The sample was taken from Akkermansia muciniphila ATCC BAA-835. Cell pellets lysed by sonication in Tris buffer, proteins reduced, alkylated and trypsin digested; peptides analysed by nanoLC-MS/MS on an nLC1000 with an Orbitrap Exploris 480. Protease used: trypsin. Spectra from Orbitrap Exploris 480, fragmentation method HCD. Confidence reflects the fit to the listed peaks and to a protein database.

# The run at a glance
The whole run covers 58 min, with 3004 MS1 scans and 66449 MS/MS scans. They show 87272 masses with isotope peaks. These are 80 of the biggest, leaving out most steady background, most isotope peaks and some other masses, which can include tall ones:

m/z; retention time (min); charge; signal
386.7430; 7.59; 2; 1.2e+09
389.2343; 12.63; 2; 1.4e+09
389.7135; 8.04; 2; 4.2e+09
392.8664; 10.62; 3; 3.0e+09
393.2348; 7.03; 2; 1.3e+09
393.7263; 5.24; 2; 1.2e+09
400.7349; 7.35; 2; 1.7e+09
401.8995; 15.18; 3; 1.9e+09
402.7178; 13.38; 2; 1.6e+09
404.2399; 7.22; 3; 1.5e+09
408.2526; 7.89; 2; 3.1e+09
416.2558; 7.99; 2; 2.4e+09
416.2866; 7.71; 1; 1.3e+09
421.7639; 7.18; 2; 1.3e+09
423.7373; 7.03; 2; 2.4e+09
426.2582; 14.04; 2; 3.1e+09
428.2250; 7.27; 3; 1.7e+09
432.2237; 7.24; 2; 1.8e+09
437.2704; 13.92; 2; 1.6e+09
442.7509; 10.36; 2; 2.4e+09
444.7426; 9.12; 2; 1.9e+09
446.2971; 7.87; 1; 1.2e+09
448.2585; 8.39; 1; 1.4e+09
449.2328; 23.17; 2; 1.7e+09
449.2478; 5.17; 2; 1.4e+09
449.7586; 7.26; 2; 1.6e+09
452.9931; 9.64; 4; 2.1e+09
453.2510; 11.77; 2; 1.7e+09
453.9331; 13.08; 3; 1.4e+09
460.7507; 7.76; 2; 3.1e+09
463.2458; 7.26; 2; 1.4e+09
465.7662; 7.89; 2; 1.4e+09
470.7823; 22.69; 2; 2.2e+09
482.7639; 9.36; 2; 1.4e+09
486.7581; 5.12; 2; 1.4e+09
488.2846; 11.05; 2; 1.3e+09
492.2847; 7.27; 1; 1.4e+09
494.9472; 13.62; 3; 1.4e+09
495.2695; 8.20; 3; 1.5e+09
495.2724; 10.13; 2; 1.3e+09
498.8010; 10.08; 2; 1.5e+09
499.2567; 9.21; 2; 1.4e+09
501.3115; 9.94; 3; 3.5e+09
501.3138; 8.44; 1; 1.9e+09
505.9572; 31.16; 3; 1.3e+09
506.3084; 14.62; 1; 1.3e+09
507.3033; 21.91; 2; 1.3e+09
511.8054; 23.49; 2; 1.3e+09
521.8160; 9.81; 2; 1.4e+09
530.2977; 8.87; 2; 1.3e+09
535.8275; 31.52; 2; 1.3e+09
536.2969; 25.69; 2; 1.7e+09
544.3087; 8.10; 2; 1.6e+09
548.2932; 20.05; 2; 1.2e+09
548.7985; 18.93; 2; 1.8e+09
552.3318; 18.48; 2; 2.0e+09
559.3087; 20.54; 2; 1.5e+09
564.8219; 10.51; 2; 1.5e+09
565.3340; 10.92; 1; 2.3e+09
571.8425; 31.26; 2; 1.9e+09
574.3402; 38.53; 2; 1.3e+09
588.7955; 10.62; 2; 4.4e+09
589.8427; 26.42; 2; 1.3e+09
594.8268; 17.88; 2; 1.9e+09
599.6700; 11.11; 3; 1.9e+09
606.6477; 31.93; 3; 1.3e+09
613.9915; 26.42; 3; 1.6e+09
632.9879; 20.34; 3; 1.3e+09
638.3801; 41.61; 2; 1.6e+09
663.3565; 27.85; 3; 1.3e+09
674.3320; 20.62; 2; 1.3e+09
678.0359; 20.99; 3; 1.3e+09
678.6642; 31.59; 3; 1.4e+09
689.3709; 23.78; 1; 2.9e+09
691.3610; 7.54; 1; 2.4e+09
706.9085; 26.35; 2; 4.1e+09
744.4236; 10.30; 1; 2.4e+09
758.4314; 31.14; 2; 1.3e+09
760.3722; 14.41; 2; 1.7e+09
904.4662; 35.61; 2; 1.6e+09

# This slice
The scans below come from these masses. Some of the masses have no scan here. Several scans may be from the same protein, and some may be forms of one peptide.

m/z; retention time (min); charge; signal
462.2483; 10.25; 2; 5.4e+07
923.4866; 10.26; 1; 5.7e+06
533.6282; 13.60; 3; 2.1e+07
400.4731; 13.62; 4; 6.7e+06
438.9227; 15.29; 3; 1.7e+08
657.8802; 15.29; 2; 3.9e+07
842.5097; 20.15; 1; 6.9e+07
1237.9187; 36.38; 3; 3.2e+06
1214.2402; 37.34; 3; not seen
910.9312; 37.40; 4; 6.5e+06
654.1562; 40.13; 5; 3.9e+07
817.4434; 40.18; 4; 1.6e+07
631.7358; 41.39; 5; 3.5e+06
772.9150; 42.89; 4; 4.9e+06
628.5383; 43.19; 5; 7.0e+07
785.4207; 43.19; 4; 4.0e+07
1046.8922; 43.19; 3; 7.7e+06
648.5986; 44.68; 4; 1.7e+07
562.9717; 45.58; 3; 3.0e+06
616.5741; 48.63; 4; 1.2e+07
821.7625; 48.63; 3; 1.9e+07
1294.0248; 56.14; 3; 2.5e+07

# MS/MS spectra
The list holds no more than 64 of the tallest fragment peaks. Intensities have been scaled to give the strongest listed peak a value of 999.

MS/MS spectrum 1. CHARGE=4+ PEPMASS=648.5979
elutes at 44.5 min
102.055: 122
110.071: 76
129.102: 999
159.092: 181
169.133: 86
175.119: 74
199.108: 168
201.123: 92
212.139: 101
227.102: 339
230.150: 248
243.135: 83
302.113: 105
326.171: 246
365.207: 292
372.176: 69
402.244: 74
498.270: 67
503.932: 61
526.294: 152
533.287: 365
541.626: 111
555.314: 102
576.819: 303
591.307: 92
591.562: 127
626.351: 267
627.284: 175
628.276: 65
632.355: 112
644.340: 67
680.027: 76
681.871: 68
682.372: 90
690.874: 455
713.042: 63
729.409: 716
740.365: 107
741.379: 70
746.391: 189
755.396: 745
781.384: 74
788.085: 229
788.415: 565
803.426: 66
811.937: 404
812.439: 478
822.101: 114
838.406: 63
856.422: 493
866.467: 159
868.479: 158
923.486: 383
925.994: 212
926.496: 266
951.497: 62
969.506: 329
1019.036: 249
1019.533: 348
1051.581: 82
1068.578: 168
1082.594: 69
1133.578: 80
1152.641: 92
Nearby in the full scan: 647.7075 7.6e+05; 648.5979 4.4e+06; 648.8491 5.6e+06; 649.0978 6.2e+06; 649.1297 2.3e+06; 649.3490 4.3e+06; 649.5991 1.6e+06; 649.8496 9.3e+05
Top candidate: KTPEVWDILEEVTKGHPVMLNR, probability 99%
Peak annotations:
Imm-E	102.06
Imm-H	110.07
Imm-W	159.09
y1	175.12
int. TP	199.11
int. VT	201.12
b2-H2O	212.14
int. PE	227.10
b2	230.15
int. LE	243.14
int. WD	302.11
int. PEV	326.17
y6²⁺	365.21
int. LEE	372.18
y3	402.24
y13³⁺	503.93
y9²⁺	526.29
y4	533.29
y14³⁺	541.63
b5	555.31
y10²⁺	576.82
y20⁴⁺	591.31
y20⁴⁺ 13C	591.56
y11²⁺	626.35
y5	632.36
parent-NH3⁴⁺	644.34
y12-H2O²⁺	681.87
y12-H2O²⁺ 13C	682.37
y12²⁺	690.87
y6	729.41
int. PEVWDI	740.37
y13-H2O²⁺	746.39
y13²⁺	755.40
y20³⁺	788.09
y20³⁺ 13C	788.42
y14-NH3²⁺	803.43
y14²⁺	811.94
y14²⁺ 13C	812.44
b7-H2O	838.41
b7	856.42
y7	866.47
y15²⁺	868.48
y8	923.49
y16²⁺	925.99
y16²⁺ 13C	926.50
b8-H2O	951.50
b8	969.51
y17²⁺	1019.04
y17²⁺ 13C	1019.53
y9	1051.58
b9	1082.59
y10	1152.64

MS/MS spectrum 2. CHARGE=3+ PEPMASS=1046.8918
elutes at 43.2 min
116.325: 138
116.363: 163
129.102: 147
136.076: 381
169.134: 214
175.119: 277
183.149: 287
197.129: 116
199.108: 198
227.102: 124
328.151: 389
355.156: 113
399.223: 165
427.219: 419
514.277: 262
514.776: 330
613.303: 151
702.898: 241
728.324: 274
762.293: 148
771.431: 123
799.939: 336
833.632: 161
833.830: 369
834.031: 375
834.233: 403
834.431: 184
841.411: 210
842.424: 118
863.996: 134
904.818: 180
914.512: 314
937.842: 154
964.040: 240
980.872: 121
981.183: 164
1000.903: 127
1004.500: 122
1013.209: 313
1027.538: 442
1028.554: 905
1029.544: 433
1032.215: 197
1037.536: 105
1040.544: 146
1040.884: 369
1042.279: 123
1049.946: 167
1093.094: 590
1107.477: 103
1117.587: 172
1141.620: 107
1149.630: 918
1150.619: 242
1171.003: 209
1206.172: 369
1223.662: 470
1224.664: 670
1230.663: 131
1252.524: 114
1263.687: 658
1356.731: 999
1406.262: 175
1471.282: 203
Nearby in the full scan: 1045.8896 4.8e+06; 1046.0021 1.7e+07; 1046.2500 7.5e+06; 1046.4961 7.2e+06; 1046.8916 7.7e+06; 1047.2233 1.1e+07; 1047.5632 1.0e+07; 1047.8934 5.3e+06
Top candidate: TPEVWDILEEVTKGHPVMLNRAPTLHR, probability 99%
Peak annotations:
int. PV-CO	169.13
y1	175.12
int. PV	197.13
b2	199.11
int. PE	227.10
b3	328.15
a4	399.22
b4	427.22
b5	613.30
y12²⁺	702.90
b6	728.32
y13²⁺	771.43
y14²⁺	799.94
b7	841.41
y15²⁺	864.00
y16²⁺	914.51
y24³⁺	937.84
y17²⁺	964.04
y26³⁺	1013.21
parent-H2O³⁺	1040.88
y19²⁺	1093.09
y20²⁺	1149.63
y21²⁺	1206.17
y22²⁺	1263.69
y23²⁺	1356.73
y24²⁺	1406.26

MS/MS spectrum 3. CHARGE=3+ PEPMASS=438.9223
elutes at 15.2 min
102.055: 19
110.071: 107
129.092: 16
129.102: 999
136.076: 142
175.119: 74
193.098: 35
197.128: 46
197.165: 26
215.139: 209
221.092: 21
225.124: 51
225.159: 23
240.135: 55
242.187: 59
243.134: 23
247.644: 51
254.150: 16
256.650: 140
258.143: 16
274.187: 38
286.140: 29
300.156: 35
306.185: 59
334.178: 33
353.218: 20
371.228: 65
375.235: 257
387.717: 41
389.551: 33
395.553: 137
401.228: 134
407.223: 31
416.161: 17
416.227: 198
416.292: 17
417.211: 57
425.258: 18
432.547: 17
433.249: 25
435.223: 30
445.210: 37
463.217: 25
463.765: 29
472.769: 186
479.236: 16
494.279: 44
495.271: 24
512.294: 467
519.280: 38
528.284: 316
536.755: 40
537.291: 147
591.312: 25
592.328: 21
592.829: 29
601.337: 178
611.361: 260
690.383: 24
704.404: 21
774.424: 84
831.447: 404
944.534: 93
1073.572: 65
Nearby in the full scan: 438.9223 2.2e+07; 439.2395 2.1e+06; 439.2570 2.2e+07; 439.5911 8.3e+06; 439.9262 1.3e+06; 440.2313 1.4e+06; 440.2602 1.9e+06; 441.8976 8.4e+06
Top candidate: LKELGYVHTVR, probability 99%
Peak annotations:
Imm-E	102.06
Imm-H	110.07
Imm-Y	136.08
y1	175.12
int. GY-CO	193.10
int. EL-CO	215.14
int. GY	221.09
int. EL-H2O	225.12
b2-NH3	225.16
int. KE-H2O	240.14
b2	242.19
int. EL	243.13
y4-H2O²⁺	247.64
y4²⁺	256.65
int. KE	258.14
y2	274.19
int. ELG	300.16
y5²⁺	306.19
int. LGY	334.18
b3-H2O	353.22
b3	371.23
y3	375.24
y6²⁺	387.72
y10³⁺	401.23
y7-H2O²⁺	407.22
y7²⁺	416.23
parent-NH3³⁺	433.25
int. ELGY	463.22
y8-H2O²⁺	463.77
y8²⁺	472.77
y4-H2O	494.28
y4-NH3	495.27
y4	512.29
y9-H2O²⁺	528.28
y9²⁺	537.29
y10-H2O²⁺	592.33
y10-NH3²⁺	592.83
y10²⁺	601.34
y5	611.36
b6	704.40
y6	774.42
y7	831.45
y8	944.53
y9	1073.57

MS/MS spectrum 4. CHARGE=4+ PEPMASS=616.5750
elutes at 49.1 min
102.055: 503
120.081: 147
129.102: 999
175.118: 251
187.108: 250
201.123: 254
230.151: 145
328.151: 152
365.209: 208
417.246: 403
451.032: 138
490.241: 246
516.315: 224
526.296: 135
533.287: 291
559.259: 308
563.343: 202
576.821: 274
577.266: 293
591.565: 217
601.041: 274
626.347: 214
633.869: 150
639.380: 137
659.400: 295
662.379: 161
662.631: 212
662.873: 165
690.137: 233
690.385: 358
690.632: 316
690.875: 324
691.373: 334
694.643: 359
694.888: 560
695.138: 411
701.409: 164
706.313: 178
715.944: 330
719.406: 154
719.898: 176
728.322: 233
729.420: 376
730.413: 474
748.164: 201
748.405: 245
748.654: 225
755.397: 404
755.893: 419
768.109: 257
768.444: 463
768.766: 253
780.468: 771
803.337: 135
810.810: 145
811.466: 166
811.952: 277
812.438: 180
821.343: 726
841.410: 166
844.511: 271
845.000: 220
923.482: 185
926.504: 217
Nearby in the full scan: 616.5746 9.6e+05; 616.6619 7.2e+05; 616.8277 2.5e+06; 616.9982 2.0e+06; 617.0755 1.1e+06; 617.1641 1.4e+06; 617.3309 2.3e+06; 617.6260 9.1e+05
Relative to scan 1, the neutral mass is about 128.09 Da lighter. Recurring here: scan 1's y6²⁺, y8, y9²⁺, y10²⁺, y11²⁺, y12²⁺, y13²⁺ and y14²⁺. Shifted by that mass: scan 1's b7 to 728.32 (b6 here), b8 to 841.41 (b7 here).
Top candidate: TPEVWDILEEVTKGHPVMLNR, probability 99%
Peak annotations:
Imm-E	102.06
y1	175.12
b3	328.15
y6²⁺	365.21
y9²⁺	526.30
y4	533.29
y10²⁺	576.82
y11²⁺	626.35
y12²⁺	690.88
y12²⁺ 13C	691.37
b6	728.32
y6	729.42
y13²⁺	755.40
y13²⁺ 13C	755.89
y14²⁺	811.95
b7	841.41
y8	923.48

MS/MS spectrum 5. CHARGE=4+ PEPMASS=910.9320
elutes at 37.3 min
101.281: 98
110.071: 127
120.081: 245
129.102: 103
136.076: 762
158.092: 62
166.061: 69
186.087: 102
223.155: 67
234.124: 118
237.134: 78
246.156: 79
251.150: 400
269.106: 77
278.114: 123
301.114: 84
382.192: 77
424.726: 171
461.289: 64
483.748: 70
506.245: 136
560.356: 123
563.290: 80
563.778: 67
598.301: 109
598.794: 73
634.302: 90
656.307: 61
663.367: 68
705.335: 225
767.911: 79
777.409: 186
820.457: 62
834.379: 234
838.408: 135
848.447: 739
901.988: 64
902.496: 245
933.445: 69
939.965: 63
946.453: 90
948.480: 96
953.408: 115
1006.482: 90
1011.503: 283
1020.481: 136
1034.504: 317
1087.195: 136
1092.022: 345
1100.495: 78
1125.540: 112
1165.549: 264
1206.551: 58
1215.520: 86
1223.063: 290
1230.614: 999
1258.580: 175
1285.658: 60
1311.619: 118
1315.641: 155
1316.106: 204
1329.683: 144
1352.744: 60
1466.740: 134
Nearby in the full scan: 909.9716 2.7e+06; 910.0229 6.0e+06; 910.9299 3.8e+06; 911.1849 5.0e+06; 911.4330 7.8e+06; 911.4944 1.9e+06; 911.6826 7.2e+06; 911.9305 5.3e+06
Top candidate: LHPLVCNAYNADFDGDQMAVHVPLSVEAQMEAR, probability 99%
Peak annotations:
Imm-H	110.07
Imm-F	120.08
Imm-Y	136.08
y1-NH3	158.09
int. NA	186.09
a2	223.16
int. VH	237.13
y2	246.16
b2	251.15
int. YN	278.11
int. NAD	301.11
b8²⁺	424.73
b4	461.29
y4	506.25
b5	560.36
int. PLVCNA	598.30
b11²⁺	598.79
y5	634.30
b12²⁺	656.31
b6	663.37
y6	705.34
b7	777.41
y7	834.38
b8	848.45
y8	933.45
y17-NH3²⁺	939.97
y17²⁺	948.48
b9	1011.50
y9	1020.48
y19²⁺	1034.50
y20²⁺	1092.02
b10	1125.54
y21²⁺	1165.55
y22²⁺	1223.06
y11	1230.61
y23²⁺	1258.58
b12	1311.62
y12	1329.68
y13	1466.74

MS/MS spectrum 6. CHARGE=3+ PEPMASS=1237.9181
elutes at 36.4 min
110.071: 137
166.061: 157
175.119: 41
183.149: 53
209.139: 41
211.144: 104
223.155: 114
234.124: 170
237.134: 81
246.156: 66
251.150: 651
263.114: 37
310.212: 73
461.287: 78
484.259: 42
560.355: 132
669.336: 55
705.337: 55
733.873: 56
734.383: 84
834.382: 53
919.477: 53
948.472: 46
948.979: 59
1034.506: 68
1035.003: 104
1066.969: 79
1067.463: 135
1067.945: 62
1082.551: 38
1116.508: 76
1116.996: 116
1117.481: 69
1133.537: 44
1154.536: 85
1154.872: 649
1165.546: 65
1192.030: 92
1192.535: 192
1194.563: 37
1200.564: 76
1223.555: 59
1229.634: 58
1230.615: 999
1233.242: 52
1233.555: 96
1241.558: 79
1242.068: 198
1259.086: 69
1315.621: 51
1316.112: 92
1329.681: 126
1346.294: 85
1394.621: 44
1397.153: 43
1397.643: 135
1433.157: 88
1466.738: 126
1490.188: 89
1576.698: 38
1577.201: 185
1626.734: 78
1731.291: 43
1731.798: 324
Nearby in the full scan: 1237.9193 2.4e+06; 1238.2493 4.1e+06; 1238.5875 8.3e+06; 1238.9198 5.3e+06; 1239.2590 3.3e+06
Top candidate: LHPLVC[Propionamide]NAYNADFDGDQMAVHVPLSVEAQMEAR, probability 40%; else another sequence or form, probability 60%
Peak annotations:
Imm-H	110.07
y1	175.12
int. PL-CO	183.15
int. VH-CO	209.14
int. PL	211.14
a2	223.16
int. VH	237.13
y2	246.16
b2	251.15
int. PLV	310.21
b4	461.29
int. PLVC[Propionamide]	484.26
b5	560.36
int. PLVC[Propionamide]NA	669.34
y6	705.34
y13²⁺	733.87
y7	834.38
b8	919.48
y17²⁺	948.47
y17²⁺ 13C	948.98
y19²⁺	1034.51
y19²⁺ 13C	1035.00
b9	1082.55
y31³⁺	1154.54
y21²⁺	1165.55
b21²⁺	1192.03
b21²⁺ 13C	1192.54
y11	1230.62
b22²⁺	1241.56
b22²⁺ 13C	1242.07
y24²⁺	1315.62
y24²⁺ 13C	1316.11
y12	1329.68
y25²⁺	1397.15
y25²⁺ 13C	1397.64
y13	1466.74
y28²⁺	1576.70
b14-H2O	1626.73
y31²⁺	1731.29

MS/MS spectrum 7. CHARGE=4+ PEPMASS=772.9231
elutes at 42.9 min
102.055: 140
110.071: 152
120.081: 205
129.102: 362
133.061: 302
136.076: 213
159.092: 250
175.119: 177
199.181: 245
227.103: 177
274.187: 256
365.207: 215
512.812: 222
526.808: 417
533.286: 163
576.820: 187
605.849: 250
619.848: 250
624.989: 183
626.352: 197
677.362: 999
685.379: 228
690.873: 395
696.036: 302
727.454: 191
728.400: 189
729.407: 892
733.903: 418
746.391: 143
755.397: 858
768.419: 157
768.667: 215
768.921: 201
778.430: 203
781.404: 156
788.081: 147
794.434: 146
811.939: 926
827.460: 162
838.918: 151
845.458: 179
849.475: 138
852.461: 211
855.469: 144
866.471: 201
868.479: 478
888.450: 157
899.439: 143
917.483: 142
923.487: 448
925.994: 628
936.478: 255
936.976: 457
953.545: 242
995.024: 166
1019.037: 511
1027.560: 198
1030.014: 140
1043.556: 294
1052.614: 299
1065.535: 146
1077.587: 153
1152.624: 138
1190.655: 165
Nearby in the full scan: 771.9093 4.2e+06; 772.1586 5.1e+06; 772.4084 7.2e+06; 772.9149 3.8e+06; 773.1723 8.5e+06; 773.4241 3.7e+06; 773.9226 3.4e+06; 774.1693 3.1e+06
Relative to scan 1, this peptide measures about 497.30 Da heavier. Recurring here: scan 1's y11²⁺, y12²⁺, y13²⁺, y14²⁺, y15²⁺, y16²⁺, y17²⁺ and y20³⁺. Shifted by that mass: that scan's b5 to 1052.61 (b9 here).
Top candidate: LIDRKTPEVWDILEEVTKGHPVMLNR, probability 99%
Peak annotations:
Imm-E	102.06
Imm-H	110.07
Imm-W	159.09
y1	175.12
a2	199.18
int. PE	227.10
y6²⁺	365.21
b9²⁺	526.81
y4	533.29
y10²⁺	576.82
b10²⁺	619.85
y11²⁺	626.35
b11²⁺	677.36
y12²⁺	690.87
y6	729.41
b12²⁺	733.90
y13-H2O²⁺	746.39
y13²⁺	755.40
parent-H2O⁴⁺	768.42
parent-NH3⁴⁺	768.67
parent-NH3⁴⁺ 13C	768.92
y20³⁺	788.08
y14²⁺	811.94
y7	866.47
y15²⁺	868.48
y16-NH3²⁺	917.48
y8	923.49
y16²⁺	925.99
b8	953.55
y17²⁺	1019.04
b9	1052.61
y10	1152.62

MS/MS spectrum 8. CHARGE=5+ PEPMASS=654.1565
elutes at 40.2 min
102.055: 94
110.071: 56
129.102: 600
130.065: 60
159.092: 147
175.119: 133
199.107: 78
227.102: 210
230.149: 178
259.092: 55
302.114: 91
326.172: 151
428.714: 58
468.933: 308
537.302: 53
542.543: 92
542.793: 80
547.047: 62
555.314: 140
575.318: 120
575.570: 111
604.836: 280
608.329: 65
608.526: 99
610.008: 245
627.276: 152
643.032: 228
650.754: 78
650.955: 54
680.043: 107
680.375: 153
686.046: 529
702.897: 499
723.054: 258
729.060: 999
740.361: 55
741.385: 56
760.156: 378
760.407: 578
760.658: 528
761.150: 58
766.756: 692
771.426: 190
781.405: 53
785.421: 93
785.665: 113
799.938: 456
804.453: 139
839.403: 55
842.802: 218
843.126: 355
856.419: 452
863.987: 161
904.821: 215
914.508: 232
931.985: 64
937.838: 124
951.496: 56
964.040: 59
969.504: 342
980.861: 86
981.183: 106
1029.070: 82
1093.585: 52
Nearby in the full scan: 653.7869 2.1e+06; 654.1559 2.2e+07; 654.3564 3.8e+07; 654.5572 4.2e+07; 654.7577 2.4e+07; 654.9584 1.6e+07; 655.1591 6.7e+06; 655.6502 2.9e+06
Compared with scan 2, this peptide measures about 128.09 Da heavier. Recurring here: scan 2's y1, y12²⁺, y13²⁺, y14²⁺, y15²⁺, y16²⁺, y17²⁺ and y24³⁺. Shifted by that mass: that scan's b4 to 555.31 (b5 here), b5 to 741.39 (b6 here), b6 to 856.42 (b7 here), b7 to 969.50 (b8 here).
Top candidate: KTPEVWDILEEVTKGHPVMLNRAPTLHR, probability 99%
Peak annotations:
Imm-E	102.06
Imm-H	110.07
Imm-W	159.09
y1	175.12
int. TP	199.11
int. PE	227.10
b2	230.15
int. EE	259.09
int. WD	302.11
int. PEV	326.17
b7²⁺	428.71
y12³⁺	468.93
b5-H2O	537.30
b5	555.31
y10²⁺	604.84
y26⁵⁺	608.33
y26⁵⁺ 13C	608.53
y16³⁺	610.01
int. PEVWD	627.28
y17³⁺	643.03
parent-NH3⁵⁺	650.75
parent-NH3⁵⁺ 13C	650.96
y18³⁺	686.05
y12²⁺	702.90
y19³⁺	729.06
int. PEVWDI	740.36
b6	741.39
y20³⁺	766.76
y13²⁺	771.43
y14²⁺	799.94
y21³⁺	804.45
b7	856.42
y15²⁺	863.99
y23³⁺	904.82
y16²⁺	914.51
b16²⁺	931.99
y24³⁺	937.84
b8-H2O	951.50
y17²⁺	964.04
b8	969.50
y25³⁺	980.86

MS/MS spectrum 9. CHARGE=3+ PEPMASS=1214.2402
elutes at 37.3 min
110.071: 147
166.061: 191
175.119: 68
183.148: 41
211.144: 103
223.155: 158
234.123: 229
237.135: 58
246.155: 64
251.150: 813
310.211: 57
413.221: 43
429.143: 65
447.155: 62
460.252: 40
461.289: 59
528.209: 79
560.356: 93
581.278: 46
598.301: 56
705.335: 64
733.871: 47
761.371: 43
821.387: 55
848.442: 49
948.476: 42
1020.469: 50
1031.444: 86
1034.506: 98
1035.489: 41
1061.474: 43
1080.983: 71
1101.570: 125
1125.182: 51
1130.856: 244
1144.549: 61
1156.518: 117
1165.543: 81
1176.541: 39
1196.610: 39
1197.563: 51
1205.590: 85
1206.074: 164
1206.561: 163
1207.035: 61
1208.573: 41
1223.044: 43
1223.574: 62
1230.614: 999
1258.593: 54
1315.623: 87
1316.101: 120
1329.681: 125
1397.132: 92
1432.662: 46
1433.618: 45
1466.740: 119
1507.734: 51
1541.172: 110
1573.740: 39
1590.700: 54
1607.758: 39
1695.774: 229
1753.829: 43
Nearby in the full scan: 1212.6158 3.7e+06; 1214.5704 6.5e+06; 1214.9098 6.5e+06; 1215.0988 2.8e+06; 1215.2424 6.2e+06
The same neutral mass as scan 5, in a different charge state and at about the same time. Shared peaks include that scan's y11, y12, y13, y17²⁺, y19²⁺, y21²⁺, y22²⁺ and y23²⁺.
Top candidate: LHPLVCNAYNADFDGDQMAVHVPLSVEAQMEAR, probability 99%
Peak annotations:
Imm-H	110.07
y1	175.12
int. PL-CO	183.15
int. PL	211.14
a2	223.16
int. VH	237.14
y2	246.16
b2	251.15
int. PLV	310.21
int. PLVC	413.22
b4	461.29
b5	560.36
int. PLVCNA	598.30
y6	705.34
y13²⁺	733.87
b8	848.44
y17²⁺	948.48
y9	1020.47
y19²⁺	1034.51
y31³⁺	1130.86
b21²⁺	1156.52
y21²⁺	1165.54
y32³⁺	1176.54
b11	1196.61
parent-NH3³⁺	1208.57
y22²⁺	1223.04
y11	1230.61
y23²⁺	1258.59
y24²⁺	1315.62
y12	1329.68
y25²⁺	1397.13
y26²⁺	1432.66
y13	1466.74
y28²⁺	1541.17
b14	1573.74
y29²⁺	1590.70
y31²⁺	1695.77

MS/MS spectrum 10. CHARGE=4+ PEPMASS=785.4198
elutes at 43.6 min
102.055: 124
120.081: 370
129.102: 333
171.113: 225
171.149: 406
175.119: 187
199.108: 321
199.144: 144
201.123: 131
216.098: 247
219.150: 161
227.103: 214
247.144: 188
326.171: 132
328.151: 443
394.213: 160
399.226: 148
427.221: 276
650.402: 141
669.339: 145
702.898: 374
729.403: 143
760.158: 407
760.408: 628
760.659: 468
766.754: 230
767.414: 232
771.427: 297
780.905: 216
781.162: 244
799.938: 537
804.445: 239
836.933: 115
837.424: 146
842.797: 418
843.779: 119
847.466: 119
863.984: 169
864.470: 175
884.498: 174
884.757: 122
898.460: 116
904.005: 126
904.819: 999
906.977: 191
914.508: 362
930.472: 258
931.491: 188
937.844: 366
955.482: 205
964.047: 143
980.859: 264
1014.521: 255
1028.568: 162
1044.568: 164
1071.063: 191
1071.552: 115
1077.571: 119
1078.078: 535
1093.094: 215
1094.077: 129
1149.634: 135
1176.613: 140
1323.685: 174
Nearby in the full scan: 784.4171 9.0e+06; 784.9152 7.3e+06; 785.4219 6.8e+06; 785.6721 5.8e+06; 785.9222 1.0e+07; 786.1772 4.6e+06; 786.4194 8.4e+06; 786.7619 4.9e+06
The same neutral mass as scan 2, at another charge and at about the same time. The peaks in common include that scan's y13²⁺, y14²⁺, y15²⁺, y16²⁺, y17²⁺, y19²⁺, y20²⁺ and y24³⁺.
Top candidate: TPEVWDILEEVTKGHPVMLNRAPTLHR, probability 99%
Peak annotations:
Imm-E	102.06
a2	171.11
y1	175.12
b2	199.11
int. VT	201.12
int. PE	227.10
int. PEV	326.17
b3	328.15
a4	399.23
b4	427.22
y12²⁺	702.90
y26⁴⁺	760.16
y26⁴⁺ 13C	760.41
y26⁴⁺ 13C2	760.66
y20³⁺	766.75
y13²⁺	771.43
parent-H2O⁴⁺	780.91
parent-NH3⁴⁺	781.16
y14²⁺	799.94
y21³⁺	804.45
y22³⁺	842.80
y15²⁺	863.98
y23³⁺	904.82
y16²⁺	914.51
y24³⁺	937.84
y17²⁺	964.05
y25³⁺	980.86
y18²⁺	1028.57
y19²⁺	1093.09
y20²⁺	1149.63

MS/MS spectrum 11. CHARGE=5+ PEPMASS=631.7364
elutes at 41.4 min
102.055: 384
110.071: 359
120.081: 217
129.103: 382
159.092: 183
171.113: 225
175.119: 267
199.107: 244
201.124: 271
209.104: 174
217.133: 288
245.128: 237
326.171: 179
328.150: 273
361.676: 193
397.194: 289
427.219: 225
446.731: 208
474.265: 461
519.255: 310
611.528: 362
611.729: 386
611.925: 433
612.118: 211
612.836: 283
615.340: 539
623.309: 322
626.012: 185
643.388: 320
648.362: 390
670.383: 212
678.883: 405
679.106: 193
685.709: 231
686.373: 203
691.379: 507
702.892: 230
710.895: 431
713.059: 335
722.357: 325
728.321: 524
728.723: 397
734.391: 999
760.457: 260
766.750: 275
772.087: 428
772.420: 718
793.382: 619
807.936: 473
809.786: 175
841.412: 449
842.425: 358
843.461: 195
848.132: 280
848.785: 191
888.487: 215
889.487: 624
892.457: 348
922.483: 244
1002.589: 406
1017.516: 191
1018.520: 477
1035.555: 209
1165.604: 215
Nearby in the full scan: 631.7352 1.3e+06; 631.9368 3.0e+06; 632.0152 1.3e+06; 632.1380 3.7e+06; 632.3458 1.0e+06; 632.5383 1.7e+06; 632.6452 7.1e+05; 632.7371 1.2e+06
Against scan 2, the neutral mass is about 15.99 Da heavier. The peaks in common include that scan's b2, b3, b4, b6, b7 and y1. Shifted by that mass, divided by the ion's charge: that scan's y12²⁺ to 710.90, y14²⁺ to 807.94.
Top candidate: TPEVWDILEEVTKGHPVM[Oxidation]LNRAPTLHR, probability 98%
Peak annotations:
Imm-E	102.06
Imm-H	110.07
Imm-W	159.09
a2	171.11
y1	175.12
b2	199.11
int. PEV	326.17
b3	328.15
b4	427.22
y12³⁺	474.27
y26⁵⁺	611.53
y26⁵⁺ 13C	611.73
y26⁵⁺ 13C2	611.93
y10²⁺	612.84
y16³⁺	615.34
y17³⁺	648.36
y18³⁺	691.38
y12²⁺	710.90
b6	728.32
y19³⁺	734.39
y20³⁺	772.09
y20³⁺ 13C	772.42
y14²⁺	807.94
y21³⁺	809.79
b7	841.41
y22³⁺	848.13
Likely interfering peptide: HAEEALAAVLESIKEGVK, charge 3, m/z 632.01; its peaks: b2 209.10, y7 760.46, b8 793.38, b9 892.46, y9 1002.59

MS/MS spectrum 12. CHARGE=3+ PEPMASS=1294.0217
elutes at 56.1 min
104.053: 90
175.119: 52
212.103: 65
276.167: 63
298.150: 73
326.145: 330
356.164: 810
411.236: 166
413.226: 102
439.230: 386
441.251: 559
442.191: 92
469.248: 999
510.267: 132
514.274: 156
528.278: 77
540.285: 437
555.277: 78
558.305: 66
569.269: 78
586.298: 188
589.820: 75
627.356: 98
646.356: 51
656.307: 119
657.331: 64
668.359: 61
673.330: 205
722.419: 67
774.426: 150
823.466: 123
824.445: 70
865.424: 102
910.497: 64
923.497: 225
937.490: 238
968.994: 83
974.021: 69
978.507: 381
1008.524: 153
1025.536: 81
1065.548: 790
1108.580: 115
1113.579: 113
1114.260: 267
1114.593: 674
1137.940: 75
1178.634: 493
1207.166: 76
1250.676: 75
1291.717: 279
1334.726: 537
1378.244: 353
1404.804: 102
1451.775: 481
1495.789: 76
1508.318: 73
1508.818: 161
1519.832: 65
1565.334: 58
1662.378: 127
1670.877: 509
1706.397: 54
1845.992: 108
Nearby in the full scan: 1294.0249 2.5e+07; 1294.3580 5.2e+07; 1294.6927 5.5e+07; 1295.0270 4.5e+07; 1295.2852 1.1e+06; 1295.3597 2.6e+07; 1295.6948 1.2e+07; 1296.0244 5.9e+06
Top candidate: [Gln->pyro-Glu]-QLMLAPNNIFSPASGKPIATPTQDIILGAYFLTHTR, probability 99%
Peak annotations:
Imm-M	104.05
y1	175.12
int. PN	212.10
y2	276.17
int. PNN	326.15
b3	356.16
y3	413.23
int. PNNI	439.23
a4	441.25
int. PTQD	442.19
b4	469.25
y4	514.27
b5	540.29
int. PTQDI	555.28
int. PNNIF	586.30
y10²⁺	589.82
y5	627.36
y11²⁺	646.36
int. PTQDII	668.36
int. PNNIFS	673.33
y6	774.43
y14²⁺	824.45
b8	865.42
y16²⁺	923.50
y7	937.49
y17²⁺	974.02
b9	978.51
y8	1008.52
y9	1065.55
b22-NH3²⁺	1108.58
y10	1178.63
y22²⁺	1207.17
y23²⁺	1250.68
y11	1291.72
y25²⁺	1334.73
y26²⁺	1378.24
y12	1404.80
y27²⁺	1451.78
y28²⁺	1508.32
y28²⁺ 13C	1508.82
y13	1519.83
y29²⁺	1565.33
y31-NH3²⁺	1662.38
y31²⁺	1670.88
y32²⁺	1706.40
y16	1845.99

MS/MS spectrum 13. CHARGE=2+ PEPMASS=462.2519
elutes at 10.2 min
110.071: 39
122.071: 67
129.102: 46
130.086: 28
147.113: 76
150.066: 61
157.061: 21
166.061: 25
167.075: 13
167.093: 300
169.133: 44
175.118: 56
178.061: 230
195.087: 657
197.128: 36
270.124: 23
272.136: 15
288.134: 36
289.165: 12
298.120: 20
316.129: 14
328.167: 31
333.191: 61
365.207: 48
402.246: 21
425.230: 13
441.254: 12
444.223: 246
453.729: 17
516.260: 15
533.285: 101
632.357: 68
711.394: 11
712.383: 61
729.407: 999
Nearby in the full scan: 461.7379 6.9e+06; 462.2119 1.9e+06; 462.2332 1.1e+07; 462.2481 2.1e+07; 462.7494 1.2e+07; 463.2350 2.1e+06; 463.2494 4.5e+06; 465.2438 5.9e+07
Against scan 4, the neutral mass is about 1539.78 Da lighter. Shared peaks include that scan's y1, y4, y6 and y6²⁺.
Top candidate: GHPVMLNR, probability 90%
Peak annotations:
Imm-H	110.07
a2	167.09
int. PV-CO	169.13
y1	175.12
b2	195.09
int. PV	197.13
y2-NH3	272.14
y2	289.17
int. PVM	328.17
y6²⁺	365.21
y3	402.25
int. PVML	441.25
parent-NH3²⁺	453.73
y4-NH3	516.26
y4	533.29
y5	632.36
y6-NH3	712.38
y6	729.41

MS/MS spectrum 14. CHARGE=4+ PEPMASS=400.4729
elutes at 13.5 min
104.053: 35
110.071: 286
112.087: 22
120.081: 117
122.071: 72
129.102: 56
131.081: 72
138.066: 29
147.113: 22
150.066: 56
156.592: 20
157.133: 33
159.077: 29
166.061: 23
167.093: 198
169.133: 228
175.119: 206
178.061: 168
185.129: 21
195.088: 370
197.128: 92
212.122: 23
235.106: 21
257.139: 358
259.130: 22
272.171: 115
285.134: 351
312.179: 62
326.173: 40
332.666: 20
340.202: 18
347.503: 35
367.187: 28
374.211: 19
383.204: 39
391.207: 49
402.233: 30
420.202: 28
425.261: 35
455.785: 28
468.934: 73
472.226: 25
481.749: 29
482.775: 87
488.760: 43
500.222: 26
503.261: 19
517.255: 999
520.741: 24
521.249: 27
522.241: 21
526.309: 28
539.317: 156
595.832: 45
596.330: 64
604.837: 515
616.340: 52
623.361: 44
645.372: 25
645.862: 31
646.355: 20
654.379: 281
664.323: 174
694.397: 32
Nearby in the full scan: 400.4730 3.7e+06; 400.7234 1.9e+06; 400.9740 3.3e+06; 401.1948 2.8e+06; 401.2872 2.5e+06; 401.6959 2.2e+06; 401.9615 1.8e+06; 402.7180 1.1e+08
Relative to scan 8, this peptide measures about 1667.88 Da lighter. The peaks in common include scan 8's y1, y10²⁺ and y12³⁺.
Top candidate: GHPVMLNRAPTLHR, probability 99%
Peak annotations:
Imm-M	104.05
Imm-H	110.07
Imm-R-NH3	112.09
y2²⁺	156.59
a2	167.09
int. PV-CO	169.13
y1	175.12
b2	195.09
int. PV	197.13
y2	312.18
b9³⁺	326.17
b4	391.21
y3	425.26
y12³⁺	468.93
y8²⁺	482.78
b9²⁺	488.76
y4	526.31
y9²⁺	539.32
y10-H2O²⁺	595.83
y10-H2O²⁺ 13C	596.33
y10²⁺	604.84
y5	623.36
y11-H2O²⁺	645.37
y11-NH3²⁺	645.86
y6	694.40

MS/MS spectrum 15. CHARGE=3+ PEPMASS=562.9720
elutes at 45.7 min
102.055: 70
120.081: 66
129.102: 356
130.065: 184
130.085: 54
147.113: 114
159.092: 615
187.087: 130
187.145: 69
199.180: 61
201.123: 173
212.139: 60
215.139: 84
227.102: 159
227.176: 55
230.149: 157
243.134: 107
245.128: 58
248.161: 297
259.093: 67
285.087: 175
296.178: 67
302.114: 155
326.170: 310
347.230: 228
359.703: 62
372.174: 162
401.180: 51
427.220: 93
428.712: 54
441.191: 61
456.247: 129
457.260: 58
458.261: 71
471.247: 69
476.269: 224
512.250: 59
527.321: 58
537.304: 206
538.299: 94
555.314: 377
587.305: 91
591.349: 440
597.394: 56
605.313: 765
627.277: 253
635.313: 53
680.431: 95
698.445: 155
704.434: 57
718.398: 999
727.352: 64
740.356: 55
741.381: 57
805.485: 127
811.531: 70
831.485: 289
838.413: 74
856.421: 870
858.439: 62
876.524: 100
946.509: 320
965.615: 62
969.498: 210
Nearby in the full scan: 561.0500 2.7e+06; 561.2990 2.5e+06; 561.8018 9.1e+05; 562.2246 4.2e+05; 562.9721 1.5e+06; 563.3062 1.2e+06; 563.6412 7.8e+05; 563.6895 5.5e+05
Compared with scan 1, the neutral mass is about 904.47 Da lighter. Shared peaks include that scan's b2, b5, b7 and b8. Shifted by that mass, divided by the ion's charge: scan 1's y9 to 147.11 (y1 here), y14²⁺ to 359.70 (y6²⁺ here).
Top candidate: KTPEVWDILEEVTK, probability 99%
Peak annotations:
Imm-E	102.06
y1-H2O	129.10
y1-NH3	130.09
y1	147.11
Imm-W	159.09
int. IL-CO	199.18
int. VT	201.12
b2-H2O	212.14
int. LE-CO	215.14
int. PE	227.10
int. IL	227.18
b2	230.15
int. LE	243.13
y2	248.16
int. EE	259.09
int. WD	302.11
int. PEV	326.17
y3	347.23
y6²⁺	359.70
int. LEE	372.17
int. VWD	401.18
int. TPEV	427.22
b7²⁺	428.71
b4	456.25
y4-H2O	458.26
int. DILE	471.25
y4	476.27
int. PEVW	512.25
a5	527.32
b5-H2O	537.30
b5	555.31
y5-H2O	587.31
y5	605.31
int. PEVWD	627.28
y6	718.40
int. PEVWDI	740.36
y7	831.49
b7-H2O	838.41
b7	856.42
y8	946.51
b8	969.50

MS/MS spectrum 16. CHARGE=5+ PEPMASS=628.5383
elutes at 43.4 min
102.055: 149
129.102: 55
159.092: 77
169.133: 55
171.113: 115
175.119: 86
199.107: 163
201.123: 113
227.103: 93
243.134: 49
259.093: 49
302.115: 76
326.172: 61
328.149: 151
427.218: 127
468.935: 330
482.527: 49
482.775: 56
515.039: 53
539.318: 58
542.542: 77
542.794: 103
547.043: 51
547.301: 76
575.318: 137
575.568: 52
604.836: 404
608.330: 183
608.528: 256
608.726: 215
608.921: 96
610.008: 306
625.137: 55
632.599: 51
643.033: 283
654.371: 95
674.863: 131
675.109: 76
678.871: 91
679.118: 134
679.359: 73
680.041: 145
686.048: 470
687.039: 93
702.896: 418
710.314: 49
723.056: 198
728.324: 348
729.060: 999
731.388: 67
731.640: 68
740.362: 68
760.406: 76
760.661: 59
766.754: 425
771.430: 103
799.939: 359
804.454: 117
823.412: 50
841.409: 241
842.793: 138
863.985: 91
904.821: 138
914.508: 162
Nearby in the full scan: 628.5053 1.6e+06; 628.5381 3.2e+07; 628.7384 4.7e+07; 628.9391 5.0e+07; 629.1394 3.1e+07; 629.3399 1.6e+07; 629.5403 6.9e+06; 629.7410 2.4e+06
Same neutral mass as scan 2, in a different charge state and at about the same time. The peaks in common include scan 2's b6, b7, y1, y12²⁺, y13²⁺, y14²⁺, y15²⁺ and y16²⁺.
Top candidate: TPEVWDILEEVTKGHPVMLNRAPTLHR, probability 99%
Peak annotations:
Imm-E	102.06
Imm-W	159.09
a2	171.11
y1	175.12
b2	199.11
int. VT	201.12
int. PE	227.10
int. LE	243.13
int. EE	259.09
int. WD	302.12
int. PEV	326.17
b3	328.15
b4	427.22
y12³⁺	468.94
y8²⁺	482.78
y9²⁺	539.32
y10²⁺	604.84
y26⁵⁺	608.33
y26⁵⁺ 13C	608.53
y26⁵⁺ 13C2	608.73
y16³⁺	610.01
parent-NH3⁵⁺	625.14
y17³⁺	643.03
y11²⁺	654.37
y18³⁺	686.05
y12²⁺	702.90
b6-H2O	710.31
b6	728.32
y19³⁺	729.06
int. PEVWDI	740.36
y20³⁺	766.75
y13²⁺	771.43
y14²⁺	799.94
y21³⁺	804.45
b7	841.41
y22³⁺	842.79
y15²⁺	863.99
y23³⁺	904.82
y16²⁺	914.51

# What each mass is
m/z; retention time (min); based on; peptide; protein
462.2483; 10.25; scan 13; GHPVMLNR; rpoC
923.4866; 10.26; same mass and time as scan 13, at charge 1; GHPVMLNR; rpoC
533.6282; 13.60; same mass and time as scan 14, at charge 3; GHPVMLNRAPTLHR; rpoC
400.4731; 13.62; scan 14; GHPVMLNRAPTLHR; rpoC
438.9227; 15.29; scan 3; LKELGYVHTVR; rpoC
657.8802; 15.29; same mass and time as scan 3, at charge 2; LKELGYVHTVR; rpoC
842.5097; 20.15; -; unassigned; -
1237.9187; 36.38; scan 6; LHPLVC[Propionamide]NAYNADFDGDQMAVHVPLSVEAQMEAR (only a guess); rpoC, if the peptide is right
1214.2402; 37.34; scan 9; LHPLVCNAYNADFDGDQMAVHVPLSVEAQMEAR; rpoC
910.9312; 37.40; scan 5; LHPLVCNAYNADFDGDQMAVHVPLSVEAQMEAR; rpoC
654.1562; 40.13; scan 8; KTPEVWDILEEVTKGHPVMLNRAPTLHR; rpoC
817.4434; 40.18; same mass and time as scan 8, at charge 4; KTPEVWDILEEVTKGHPVMLNRAPTLHR; rpoC
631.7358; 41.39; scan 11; TPEVWDILEEVTKGHPVM[Oxidation]LNRAPTLHR; rpoC
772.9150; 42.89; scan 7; LIDRKTPEVWDILEEVTKGHPVMLNR; rpoC
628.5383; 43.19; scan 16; TPEVWDILEEVTKGHPVMLNRAPTLHR; rpoC
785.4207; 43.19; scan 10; TPEVWDILEEVTKGHPVMLNRAPTLHR; rpoC
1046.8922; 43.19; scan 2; TPEVWDILEEVTKGHPVMLNRAPTLHR; rpoC
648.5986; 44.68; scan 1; KTPEVWDILEEVTKGHPVMLNR; rpoC
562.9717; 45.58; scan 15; KTPEVWDILEEVTK; rpoC
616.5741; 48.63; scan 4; TPEVWDILEEVTKGHPVMLNR; rpoC
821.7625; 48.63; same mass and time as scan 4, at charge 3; TPEVWDILEEVTKGHPVMLNR; rpoC
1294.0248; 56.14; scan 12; [Gln->pyro-Glu]-QLMLAPNNIFSPASGKPIATPTQDIILGAYFLTHTR; rpoC

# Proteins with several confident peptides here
- Scans 1, 2, 3, 4, 5, 7, 8, 9, 10, 11, 12, 13, 14, 15 and 16: 11 peptides of DNA-directed RNA polymerase subunit beta' (rpoC, B2UQY1). These scans cover residues 389-399, 404-435 and 453-521 of its 1398 residues. Scan 6 may belong here too.